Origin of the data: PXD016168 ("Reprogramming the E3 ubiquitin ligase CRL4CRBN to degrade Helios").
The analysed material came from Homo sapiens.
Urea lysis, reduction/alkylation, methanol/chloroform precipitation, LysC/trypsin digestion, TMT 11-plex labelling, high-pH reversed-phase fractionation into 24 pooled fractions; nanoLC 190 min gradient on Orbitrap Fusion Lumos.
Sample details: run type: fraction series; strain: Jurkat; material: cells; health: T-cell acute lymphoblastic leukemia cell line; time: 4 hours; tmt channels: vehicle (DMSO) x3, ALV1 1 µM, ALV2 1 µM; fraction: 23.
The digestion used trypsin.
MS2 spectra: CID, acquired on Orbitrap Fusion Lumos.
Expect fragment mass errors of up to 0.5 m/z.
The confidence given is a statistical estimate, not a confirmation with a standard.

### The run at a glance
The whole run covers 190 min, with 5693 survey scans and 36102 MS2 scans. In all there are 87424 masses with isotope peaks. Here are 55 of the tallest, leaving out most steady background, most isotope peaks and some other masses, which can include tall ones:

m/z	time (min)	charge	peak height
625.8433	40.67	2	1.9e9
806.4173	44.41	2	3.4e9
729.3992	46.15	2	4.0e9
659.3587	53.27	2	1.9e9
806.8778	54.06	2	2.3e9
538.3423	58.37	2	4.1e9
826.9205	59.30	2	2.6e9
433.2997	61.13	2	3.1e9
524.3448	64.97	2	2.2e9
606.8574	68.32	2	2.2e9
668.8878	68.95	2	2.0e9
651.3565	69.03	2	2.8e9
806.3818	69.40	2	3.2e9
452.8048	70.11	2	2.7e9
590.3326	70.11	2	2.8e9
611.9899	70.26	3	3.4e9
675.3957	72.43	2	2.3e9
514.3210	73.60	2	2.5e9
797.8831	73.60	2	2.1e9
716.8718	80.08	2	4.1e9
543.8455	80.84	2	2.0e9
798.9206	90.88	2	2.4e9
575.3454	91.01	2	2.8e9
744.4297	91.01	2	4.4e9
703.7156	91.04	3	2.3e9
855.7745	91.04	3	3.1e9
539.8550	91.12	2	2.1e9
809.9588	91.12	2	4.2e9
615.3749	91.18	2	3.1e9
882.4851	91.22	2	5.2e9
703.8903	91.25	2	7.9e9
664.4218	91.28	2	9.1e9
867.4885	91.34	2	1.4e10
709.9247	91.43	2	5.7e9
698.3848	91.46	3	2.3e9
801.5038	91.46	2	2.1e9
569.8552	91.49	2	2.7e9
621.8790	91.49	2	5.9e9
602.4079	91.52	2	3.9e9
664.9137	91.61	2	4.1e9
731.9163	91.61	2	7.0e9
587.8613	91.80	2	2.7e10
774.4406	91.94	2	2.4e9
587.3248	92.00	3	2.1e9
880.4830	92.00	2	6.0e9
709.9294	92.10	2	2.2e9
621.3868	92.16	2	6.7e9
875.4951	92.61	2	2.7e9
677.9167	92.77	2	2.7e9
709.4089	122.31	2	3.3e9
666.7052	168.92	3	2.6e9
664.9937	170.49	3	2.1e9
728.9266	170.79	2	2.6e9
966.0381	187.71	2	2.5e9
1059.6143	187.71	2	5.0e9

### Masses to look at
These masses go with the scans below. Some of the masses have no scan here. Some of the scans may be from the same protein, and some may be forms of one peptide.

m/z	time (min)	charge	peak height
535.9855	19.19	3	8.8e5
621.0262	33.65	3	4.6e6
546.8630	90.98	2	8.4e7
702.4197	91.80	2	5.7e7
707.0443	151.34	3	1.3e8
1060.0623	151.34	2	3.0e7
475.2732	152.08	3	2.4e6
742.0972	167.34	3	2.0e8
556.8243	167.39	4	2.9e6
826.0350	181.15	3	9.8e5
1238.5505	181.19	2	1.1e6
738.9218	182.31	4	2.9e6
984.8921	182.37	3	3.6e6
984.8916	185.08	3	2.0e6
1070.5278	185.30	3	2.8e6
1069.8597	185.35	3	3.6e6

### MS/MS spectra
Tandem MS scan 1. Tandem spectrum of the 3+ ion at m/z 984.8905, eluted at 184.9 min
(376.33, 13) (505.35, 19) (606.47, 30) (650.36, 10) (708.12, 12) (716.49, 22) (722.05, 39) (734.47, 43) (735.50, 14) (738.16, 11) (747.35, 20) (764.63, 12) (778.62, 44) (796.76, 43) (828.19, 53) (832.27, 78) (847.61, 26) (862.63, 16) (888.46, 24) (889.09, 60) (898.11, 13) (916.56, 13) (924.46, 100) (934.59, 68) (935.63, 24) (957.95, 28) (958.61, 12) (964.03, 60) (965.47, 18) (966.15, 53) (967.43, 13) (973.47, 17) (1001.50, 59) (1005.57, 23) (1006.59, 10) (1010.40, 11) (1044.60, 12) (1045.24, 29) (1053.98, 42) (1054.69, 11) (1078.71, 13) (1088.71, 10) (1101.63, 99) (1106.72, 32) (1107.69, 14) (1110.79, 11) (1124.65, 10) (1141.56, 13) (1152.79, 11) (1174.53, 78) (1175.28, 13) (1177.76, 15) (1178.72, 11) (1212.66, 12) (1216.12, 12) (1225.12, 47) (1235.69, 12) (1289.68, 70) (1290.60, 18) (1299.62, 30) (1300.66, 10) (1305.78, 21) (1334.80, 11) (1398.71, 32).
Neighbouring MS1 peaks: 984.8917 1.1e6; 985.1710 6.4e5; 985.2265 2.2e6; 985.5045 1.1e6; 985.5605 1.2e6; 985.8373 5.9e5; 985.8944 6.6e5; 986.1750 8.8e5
Best hit: [+229.1629]-M[+15.9949]QLHGIAQPVTAVALATASLQTEK[+229.1629]
Estimated probability: 99%
Protein: GA-binding protein alpha chain (GABPA, Q06546)
Identified fragments:
924.46	b16 2+
832.27	b14 2+
1174.53	b21 2+
1289.68	b23 2+
934.59	y6
1225.12	y22 2+ or b22 2+
796.76	b13 2+
734.47	y4
1053.98	b19 2+
1106.72	y8
606.47	y3
847.61	y5
935.63	y6 isotope
888.46	b15 2+
1005.57	y7
716.49	y4-H2O
505.35	y2 or b2
1177.76	y9
735.50	y4 isotope
916.56	y6-H2O
376.33	y1
1178.72	y9 isotope
738.16	b12-H2O 2+
1010.40	b18 2+
1124.65	b8
1088.71	y8-H2O
1006.59	y7 isotope

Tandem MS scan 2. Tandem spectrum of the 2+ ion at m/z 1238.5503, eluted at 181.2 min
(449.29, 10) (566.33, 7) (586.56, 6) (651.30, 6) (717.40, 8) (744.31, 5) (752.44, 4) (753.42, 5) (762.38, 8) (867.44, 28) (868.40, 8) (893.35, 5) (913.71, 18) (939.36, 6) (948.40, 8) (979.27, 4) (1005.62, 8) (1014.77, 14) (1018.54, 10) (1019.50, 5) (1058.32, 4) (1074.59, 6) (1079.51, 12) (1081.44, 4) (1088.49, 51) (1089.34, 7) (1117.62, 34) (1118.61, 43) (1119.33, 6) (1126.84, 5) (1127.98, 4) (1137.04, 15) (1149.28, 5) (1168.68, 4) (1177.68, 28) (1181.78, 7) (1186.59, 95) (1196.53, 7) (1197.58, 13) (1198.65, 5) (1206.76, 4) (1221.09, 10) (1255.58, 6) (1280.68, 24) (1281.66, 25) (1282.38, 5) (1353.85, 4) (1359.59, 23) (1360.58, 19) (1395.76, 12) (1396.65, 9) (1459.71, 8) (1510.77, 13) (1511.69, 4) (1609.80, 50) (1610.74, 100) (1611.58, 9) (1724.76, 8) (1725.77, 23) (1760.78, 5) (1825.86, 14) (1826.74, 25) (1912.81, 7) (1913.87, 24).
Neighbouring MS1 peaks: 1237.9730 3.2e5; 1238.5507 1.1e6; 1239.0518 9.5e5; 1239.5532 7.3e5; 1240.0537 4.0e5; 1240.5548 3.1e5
Best hit: [+229.1629]-QLDMGDEVYDDVDTSDFPVS
Estimated probability: 99%
Protein: FYN-binding protein 1 (FYB1, O15117)
Identified fragments:
1609.80	b12
1117.62	b8
867.44	y8
1280.68	b9
1359.59	y12
1360.58	y12 isotope
1825.86	b14
1510.77	b11
1395.76	b10
449.29	y4
1018.54	b7
1396.65	b10 isotope
868.40	y8 isotope
1724.76	b13
717.40	b4
1196.53	y11
1912.81	b15
651.30	y6
586.56	b3
1019.50	b7 isotope
1511.69	b11 isotope
752.44	y7
1081.44	y10

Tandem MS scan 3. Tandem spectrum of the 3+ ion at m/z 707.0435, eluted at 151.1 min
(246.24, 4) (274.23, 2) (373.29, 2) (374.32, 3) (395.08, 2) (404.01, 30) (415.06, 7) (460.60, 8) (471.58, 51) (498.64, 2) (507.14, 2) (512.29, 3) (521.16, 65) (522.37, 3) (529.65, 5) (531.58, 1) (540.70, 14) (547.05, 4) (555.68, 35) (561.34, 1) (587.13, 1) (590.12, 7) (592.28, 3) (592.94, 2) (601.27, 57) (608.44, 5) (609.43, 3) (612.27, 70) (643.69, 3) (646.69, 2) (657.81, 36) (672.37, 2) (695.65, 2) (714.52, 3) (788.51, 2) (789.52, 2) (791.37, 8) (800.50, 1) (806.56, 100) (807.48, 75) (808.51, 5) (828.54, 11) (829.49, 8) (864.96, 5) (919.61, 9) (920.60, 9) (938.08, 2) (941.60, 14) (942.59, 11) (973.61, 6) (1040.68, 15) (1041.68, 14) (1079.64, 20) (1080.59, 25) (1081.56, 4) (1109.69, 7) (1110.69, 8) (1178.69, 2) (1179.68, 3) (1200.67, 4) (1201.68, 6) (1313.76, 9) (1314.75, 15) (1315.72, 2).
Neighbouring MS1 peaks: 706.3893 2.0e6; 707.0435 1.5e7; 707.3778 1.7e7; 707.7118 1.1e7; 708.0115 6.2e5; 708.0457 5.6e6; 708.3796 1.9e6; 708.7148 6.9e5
Best hit: [+229.1629]-QENLNLVC[+57.0215]IPTSFQAR
Estimated probability: 99%
Protein: Ribose-5-phosphate isomerase (RPIA, P49247)
Identified fragments:
806.56	y7
521.16	y4 or b7 2+
601.27	b8 2+ or b3
471.58	b6 2+
657.81	b9 2+
404.01	y7 2+
1079.64	y9
1040.68	b7
540.70	y9 2+
941.60	b6
828.54	b5
919.61	y8
1313.76	b9
791.37	b12-H2O 2+ or b12-NH3 2+
460.60	y8 2+
590.12	y10 2+
608.44	y5
1200.67	b8
246.24	y2
374.32	y3
714.52	b4
609.43	y5 isotope
788.51	y7-H2O
1178.69	y10

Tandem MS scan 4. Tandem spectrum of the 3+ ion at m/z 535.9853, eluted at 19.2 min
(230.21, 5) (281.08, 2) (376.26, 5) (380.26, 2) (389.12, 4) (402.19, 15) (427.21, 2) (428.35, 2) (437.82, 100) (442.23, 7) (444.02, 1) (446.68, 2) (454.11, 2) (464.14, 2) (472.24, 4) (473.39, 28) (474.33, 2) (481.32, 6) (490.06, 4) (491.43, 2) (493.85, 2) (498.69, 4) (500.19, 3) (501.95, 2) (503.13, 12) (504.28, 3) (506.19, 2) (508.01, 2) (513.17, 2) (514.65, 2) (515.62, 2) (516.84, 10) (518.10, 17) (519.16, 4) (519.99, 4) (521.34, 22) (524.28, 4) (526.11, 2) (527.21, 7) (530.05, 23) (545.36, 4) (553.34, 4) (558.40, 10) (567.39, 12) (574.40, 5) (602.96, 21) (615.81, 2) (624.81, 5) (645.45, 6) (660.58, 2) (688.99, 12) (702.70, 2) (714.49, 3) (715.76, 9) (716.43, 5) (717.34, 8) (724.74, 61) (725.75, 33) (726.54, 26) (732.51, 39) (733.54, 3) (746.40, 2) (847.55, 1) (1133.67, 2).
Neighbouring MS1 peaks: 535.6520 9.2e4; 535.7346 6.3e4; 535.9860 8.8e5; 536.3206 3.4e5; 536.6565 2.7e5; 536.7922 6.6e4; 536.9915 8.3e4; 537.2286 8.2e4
Best hit: [+229.1629]-GDK[+229.1629]N[+0.9840]SATPK[+229.1629]
Estimated probability: 99%
Protein: FYN-binding protein 1 (FYB1, O15117)
Identified fragments:
437.82	b4 2+
732.51	y5
473.39	y2
530.05	p-H2O 3+
602.96	y7 2+
402.19	b2
567.39	b7 2+
516.84	b6 2+
558.40	b7-H2O 2+
645.45	y4
481.32	b5 2+
376.26	y1
574.40	y3
472.24	b5-H2O 2+
733.54	y5 isotope
714.49	y5-H2O
615.81	b8 2+
474.33	y2 isotope
1133.67	b7
847.55	y6

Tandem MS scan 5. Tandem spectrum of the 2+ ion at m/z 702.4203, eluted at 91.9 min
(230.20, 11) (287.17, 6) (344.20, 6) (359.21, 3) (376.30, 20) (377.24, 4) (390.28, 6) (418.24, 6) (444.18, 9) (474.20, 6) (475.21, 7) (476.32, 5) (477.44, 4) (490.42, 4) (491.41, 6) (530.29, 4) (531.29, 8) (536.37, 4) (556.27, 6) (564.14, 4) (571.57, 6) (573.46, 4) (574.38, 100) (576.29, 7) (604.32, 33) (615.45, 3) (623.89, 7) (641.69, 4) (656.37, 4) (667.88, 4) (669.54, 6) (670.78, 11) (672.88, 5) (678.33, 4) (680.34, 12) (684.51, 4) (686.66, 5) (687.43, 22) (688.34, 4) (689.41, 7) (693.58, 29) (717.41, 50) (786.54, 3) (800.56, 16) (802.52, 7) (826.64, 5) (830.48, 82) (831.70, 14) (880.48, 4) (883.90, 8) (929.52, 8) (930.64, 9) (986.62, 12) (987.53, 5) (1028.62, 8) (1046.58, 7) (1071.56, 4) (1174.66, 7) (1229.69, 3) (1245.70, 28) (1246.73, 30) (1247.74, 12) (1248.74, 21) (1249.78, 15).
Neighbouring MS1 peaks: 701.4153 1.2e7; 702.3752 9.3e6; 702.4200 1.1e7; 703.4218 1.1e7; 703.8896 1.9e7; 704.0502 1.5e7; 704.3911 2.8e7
Best hit: [+229.1629]-GMGELLPTK[+229.1629]
Estimated probability: 99%
Protein: Pumilio homolog 2 (PUM2, Q8TB72)
Identified fragments:
574.38	y3
830.48	b6
717.41	b5
604.32	b4
693.58	p-H2O 2+
687.43	y4
376.30	y1
800.56	y5
986.62	y7
929.52	y6
1028.62	b8
475.21	b3
802.52	a6
689.41	a5
576.29	a4
390.28	a2
669.54	y4-H2O
287.17	b1
418.24	b2
987.53	y7 isotope
377.24	y1 isotope
688.34	y4 isotope

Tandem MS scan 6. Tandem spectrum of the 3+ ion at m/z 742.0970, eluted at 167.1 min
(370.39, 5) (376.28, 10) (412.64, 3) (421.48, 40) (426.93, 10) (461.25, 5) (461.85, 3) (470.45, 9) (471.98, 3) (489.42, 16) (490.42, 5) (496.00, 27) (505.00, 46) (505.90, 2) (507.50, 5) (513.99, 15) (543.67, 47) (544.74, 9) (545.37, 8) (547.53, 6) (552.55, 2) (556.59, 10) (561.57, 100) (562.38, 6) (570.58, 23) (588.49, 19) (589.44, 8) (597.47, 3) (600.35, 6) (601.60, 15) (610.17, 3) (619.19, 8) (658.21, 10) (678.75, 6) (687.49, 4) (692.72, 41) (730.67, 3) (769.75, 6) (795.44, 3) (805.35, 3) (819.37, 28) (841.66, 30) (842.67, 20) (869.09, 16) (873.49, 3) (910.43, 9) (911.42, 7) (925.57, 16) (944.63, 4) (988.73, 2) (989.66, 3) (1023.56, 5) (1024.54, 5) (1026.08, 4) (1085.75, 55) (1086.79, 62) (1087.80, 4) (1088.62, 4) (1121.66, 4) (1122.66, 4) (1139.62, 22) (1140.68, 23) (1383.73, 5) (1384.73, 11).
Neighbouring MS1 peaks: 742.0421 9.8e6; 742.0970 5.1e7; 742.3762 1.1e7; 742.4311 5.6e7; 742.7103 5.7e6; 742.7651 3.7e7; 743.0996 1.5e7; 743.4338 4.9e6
Best hit: [+229.1629]-DHAGEISSLPFPGVVLK[+229.1629]
Estimated probability: 99%
Protein: FYN-binding protein 1 (FYB1, O15117)
Identified fragments:
561.57	b9-H2O 2+
1085.75	y8
543.67	y8 2+
505.00	b8-H2O 2+
692.72	b11 2+
421.48	y6 2+
841.66	y6
819.37	b14 2+
570.58	b9 2+
1139.62	b9
842.67	y6 isotope
588.49	y3
489.42	y2
513.99	b8 2+
376.28	y1
426.93	b6 2+
470.45	b7 2+
619.19	b10 2+
589.44	y3 isotope
1383.73	b11
370.39	b5 2+
490.42	y2 isotope
1121.66	b9-H2O
988.73	y7

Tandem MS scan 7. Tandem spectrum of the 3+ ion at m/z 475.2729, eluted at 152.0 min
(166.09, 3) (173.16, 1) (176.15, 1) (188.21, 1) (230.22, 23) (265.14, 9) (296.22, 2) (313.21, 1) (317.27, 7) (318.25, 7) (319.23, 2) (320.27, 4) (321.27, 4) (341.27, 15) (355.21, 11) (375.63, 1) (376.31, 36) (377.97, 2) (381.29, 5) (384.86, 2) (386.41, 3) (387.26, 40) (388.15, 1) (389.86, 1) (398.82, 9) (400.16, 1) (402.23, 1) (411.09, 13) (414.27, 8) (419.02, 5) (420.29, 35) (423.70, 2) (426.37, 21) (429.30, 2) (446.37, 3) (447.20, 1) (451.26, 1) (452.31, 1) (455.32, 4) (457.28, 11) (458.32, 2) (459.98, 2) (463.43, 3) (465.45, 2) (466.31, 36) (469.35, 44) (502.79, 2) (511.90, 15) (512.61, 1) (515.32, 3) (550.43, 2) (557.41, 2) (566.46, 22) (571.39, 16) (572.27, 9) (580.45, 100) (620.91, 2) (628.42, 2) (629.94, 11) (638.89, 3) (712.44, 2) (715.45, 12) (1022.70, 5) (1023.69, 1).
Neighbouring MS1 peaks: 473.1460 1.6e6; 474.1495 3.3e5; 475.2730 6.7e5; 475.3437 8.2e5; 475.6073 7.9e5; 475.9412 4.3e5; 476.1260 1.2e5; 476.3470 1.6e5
Best hit: [+229.1629]-WVGHSLLHVF
Estimated probability: 99%
Protein: Pseudouridylate synthase RPUSD2 (RPUSD2, Q8IZ73)
Identified fragments:
580.45	b8 2+
469.35	p-H2O 3+
387.26	b8 3+
420.29	b9 3+
571.39	b8-H2O 2+
511.90	b7 2+
715.45	y6
629.94	b9 2+
355.21	b4 2+
265.14	y2
398.82	b5 2+
1022.70	b7
166.09	y1
628.42	y5
1023.69	b7 isotope

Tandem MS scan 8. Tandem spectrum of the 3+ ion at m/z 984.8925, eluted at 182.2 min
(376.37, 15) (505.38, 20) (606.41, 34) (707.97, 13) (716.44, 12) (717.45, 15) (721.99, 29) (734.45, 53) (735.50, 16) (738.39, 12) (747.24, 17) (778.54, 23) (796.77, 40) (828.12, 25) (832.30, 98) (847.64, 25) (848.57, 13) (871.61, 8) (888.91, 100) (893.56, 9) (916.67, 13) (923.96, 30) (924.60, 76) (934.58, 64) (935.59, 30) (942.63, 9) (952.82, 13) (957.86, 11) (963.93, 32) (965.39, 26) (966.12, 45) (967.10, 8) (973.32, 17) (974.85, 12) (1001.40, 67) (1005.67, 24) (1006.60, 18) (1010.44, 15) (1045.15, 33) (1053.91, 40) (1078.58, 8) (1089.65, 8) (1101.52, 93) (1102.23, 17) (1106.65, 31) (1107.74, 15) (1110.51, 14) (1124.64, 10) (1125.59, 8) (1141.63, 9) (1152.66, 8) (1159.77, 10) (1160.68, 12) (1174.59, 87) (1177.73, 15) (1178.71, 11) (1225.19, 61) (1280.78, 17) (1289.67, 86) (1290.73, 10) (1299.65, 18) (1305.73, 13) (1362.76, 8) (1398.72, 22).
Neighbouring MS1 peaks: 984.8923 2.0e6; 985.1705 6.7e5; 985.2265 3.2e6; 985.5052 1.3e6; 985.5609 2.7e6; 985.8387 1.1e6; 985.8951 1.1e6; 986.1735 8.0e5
The same precursor as scan 1, but 3 min earlier. Shared peaks include scan 1's y1, y3, y4, y5, y6, y7, y8 and y9.
Best hit: [+229.1629]-M[+15.9949]QLHGIAQPVTAVALATASLQTEK[+229.1629]
Estimated probability: 99%
Protein: GA-binding protein alpha chain (GABPA, Q06546)
Identified fragments:
888.91	b15 2+
832.30	b14 2+
1174.59	b21 2+
1289.67	b23 2+
934.58	y6
734.45	y4
796.77	b13 2+
1053.91	b19 2+
606.41	y3
1106.65	y8
923.96	b16 2+
935.59	y6 isotope
721.99	y12-H2O 2+
847.64	y5
1005.67	y7
505.38	y2
1006.60	y7 isotope
747.24	b12 2+
735.50	y4 isotope
1010.44	b18 2+
1107.74	y8 isotope
1177.73	y9
376.37	y1
717.45	y4-NH3
1110.51	b20 2+
848.57	y5 isotope
1160.68	y9-NH3
716.44	y4-H2O
974.85	b17 2+
1178.71	y9 isotope
1124.64	b8
1125.59	b8 isotope
1089.65	y8-NH3

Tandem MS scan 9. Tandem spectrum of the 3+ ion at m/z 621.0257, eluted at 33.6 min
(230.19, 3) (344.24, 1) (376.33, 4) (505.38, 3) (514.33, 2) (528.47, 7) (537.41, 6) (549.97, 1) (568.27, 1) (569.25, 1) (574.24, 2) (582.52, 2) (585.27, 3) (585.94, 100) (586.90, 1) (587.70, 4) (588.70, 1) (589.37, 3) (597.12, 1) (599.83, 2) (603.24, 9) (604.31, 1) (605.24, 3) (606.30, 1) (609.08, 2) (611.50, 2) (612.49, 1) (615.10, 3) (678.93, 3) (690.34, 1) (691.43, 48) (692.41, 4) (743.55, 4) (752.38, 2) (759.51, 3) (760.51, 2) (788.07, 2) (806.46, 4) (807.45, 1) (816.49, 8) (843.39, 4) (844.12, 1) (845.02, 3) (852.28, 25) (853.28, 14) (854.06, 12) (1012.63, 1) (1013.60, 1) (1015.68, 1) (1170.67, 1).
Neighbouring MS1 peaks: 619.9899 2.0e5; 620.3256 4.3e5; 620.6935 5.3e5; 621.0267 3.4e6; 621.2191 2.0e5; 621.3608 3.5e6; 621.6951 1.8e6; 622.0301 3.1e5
Best hit: [+229.1629]-GGPGLSK[+229.1629]N[+0.9840]GEEK[+229.1629]
Estimated probability: 99%
Protein: FYN-binding protein 1 (FYB1, O15117)
Identified fragments:
585.94	b8 2+
691.43	y4
528.47	b7 2+
692.41	y4 isotope
806.46	y5
376.33	y1
743.55	b11 2+
505.38	y2
678.93	b10 2+
759.51	y10 2+
788.07	y11 2+
611.50	b5
807.45	y5 isotope
612.49	b5 isotope

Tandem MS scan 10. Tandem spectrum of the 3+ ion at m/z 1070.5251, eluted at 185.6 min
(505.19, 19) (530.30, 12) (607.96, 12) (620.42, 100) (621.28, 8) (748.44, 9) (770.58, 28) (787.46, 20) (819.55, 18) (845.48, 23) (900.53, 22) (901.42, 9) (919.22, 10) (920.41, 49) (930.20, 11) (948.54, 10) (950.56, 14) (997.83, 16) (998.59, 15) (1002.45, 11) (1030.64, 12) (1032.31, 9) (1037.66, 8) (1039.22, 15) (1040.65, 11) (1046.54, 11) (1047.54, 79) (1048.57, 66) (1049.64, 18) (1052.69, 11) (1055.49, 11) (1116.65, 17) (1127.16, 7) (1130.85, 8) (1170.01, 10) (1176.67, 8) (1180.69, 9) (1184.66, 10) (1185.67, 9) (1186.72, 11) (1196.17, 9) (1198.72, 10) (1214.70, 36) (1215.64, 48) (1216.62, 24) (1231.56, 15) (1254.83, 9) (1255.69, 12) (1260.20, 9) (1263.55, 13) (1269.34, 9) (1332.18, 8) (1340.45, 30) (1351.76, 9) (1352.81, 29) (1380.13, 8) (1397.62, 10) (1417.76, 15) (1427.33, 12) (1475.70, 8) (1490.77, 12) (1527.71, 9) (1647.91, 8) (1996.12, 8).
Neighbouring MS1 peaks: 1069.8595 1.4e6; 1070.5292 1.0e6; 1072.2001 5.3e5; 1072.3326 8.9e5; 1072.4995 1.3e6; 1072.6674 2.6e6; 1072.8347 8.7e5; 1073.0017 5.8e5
Best hit: [+229.1629]-WNPWSTN[+0.9840]VPYATFTEHPMAGADEK[+229.1629] selected as M+1
Estimated probability: 75%
Competing matches: [+229.1629]-WN[+0.9840]PWSTNVPYATFTEHPMAGADEK[+229.1629] selected as M+1 (confidence 10%)
Protein: Tumor protein p63-regulated gene 1-like protein (TPRG1L, Q5T0D9)
Identified fragments, assuming the first:
620.42	y3
1047.54	y8
1048.57	y8 isotope
1215.64	b8
1340.45	y22 2+
1352.81	b22 2+
770.58	y19 3+
1216.62	b8 isotope
900.53	b5
819.55	y6
1116.65	b7
997.83	y16 2+
1231.56	b19 2+
950.56	y7
530.30	b2
1030.64	y8-NH3
1186.72	b18-H2O 2+
1198.72	y20 2+ or b8-NH3
1184.66	y9
1397.62	y23 2+ or y11-NH3
948.54	b14 2+
748.44	y5
1185.67	y9 isotope
901.42	b5 isotope
1647.91	b12
621.28	y3 isotope
1475.70	b10

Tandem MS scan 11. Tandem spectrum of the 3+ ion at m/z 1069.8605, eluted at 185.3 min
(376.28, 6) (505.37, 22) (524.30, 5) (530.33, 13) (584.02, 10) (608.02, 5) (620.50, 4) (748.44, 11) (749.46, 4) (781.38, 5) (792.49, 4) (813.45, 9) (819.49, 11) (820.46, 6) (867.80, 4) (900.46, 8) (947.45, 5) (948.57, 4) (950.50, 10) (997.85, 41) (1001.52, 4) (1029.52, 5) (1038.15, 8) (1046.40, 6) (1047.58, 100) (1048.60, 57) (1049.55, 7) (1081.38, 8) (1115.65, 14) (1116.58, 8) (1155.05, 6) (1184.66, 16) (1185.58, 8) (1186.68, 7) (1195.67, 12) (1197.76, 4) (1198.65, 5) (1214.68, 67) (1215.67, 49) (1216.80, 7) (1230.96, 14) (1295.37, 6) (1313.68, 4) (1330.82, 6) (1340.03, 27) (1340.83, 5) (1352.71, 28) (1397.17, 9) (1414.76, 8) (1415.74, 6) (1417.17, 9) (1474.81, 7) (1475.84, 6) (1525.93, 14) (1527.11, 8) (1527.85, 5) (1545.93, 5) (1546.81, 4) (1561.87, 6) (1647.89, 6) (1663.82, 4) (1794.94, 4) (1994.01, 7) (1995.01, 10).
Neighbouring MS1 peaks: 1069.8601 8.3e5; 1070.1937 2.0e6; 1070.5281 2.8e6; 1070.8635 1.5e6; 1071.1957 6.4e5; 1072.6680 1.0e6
Best hit: [+229.1629]-WNPWSTNVPYATFTEHPMAGADEK[+229.1629]
Estimated probability: 99%
Protein: Tumor protein p63-regulated gene 1-like protein (TPRG1L, Q5T0D9)
Identified fragments:
1047.58	y8
1214.68	b8
1048.60	y8 isotope
1215.67	b8 isotope
997.85	y16 2+
1340.03	y22 2+
505.37	y2
1184.66	y9
1115.65	b7
1230.96	b19 2+
530.33	b2
748.44	y5
819.49	y6
1995.01	y16 isotope
950.50	y7
813.45	b4
1081.38	b16 2+
1116.58	b7 isotope
1185.58	y9 isotope
1038.15	y17-H2O 2+
900.46	b5
1414.76	y11
1994.01	y16
1474.81	b10
1561.87	y12
820.46	y6 isotope
1475.84	b10 isotope
376.28	y1
1330.82	y22-H2O 2+
1415.74	y11 isotope
524.30	y8 2+
1545.93	b11
1527.85	b11-H2O
1029.52	y8-H2O
781.38	y12 2+
1313.68	y10
749.46	y5 isotope
1001.52	b6
1546.81	b11 isotope
620.50	y3

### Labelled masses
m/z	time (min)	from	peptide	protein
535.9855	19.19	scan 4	[+229.1629]-GDK[+229.1629]N[+0.9840]SATPK[+229.1629]	FYB1
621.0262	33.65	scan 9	[+229.1629]-GGPGLSK[+229.1629]N[+0.9840]GEEK[+229.1629]	FYB1
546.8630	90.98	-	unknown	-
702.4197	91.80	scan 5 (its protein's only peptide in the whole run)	[+229.1629]-GMGELLPTK[+229.1629]	PUM2 (rests on one peptide)
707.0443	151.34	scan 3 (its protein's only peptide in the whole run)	[+229.1629]-QENLNLVC[+57.0215]IPTSFQAR	RPIA (rests on one peptide)
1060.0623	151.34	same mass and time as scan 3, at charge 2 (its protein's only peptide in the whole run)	[+229.1629]-QENLNLVC[+57.0215]IPTSFQAR	RPIA (rests on one peptide)
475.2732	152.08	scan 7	[+229.1629]-WVGHSLLHVF	RPUSD2
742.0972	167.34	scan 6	[+229.1629]-DHAGEISSLPFPGVVLK[+229.1629]	FYB1
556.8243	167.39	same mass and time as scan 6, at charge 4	[+229.1629]-DHAGEISSLPFPGVVLK[+229.1629]	FYB1
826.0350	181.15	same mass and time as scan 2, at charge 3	[+229.1629]-QLDMGDEVYDDVDTSDFPVS	FYB1
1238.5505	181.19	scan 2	[+229.1629]-QLDMGDEVYDDVDTSDFPVS	FYB1
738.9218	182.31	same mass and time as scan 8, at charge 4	[+229.1629]-M[+15.9949]QLHGIAQPVTAVALATASLQTEK[+229.1629]	GABPA
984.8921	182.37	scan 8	[+229.1629]-M[+15.9949]QLHGIAQPVTAVALATASLQTEK[+229.1629]	GABPA
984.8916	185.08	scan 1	[+229.1629]-M[+15.9949]QLHGIAQPVTAVALATASLQTEK[+229.1629]	GABPA
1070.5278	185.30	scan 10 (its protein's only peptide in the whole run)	[+229.1629]-WNPWSTN[+0.9840]VPYATFTEHPMAGADEK[+229.1629] selected as M+1 (uncertain)	TPRG1L (rests on one peptide)
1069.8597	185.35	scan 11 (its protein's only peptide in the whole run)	[+229.1629]-WNPWSTNVPYATFTEHPMAGADEK[+229.1629]	TPRG1L (rests on one peptide)

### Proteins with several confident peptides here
- Scans 2, 4, 6 and 9: 4 peptides of FYN-binding protein 1 (FYB1, O15117). These scans cover residues 249-265, 271-282, 335-343 and 643-662 of its 783 residues.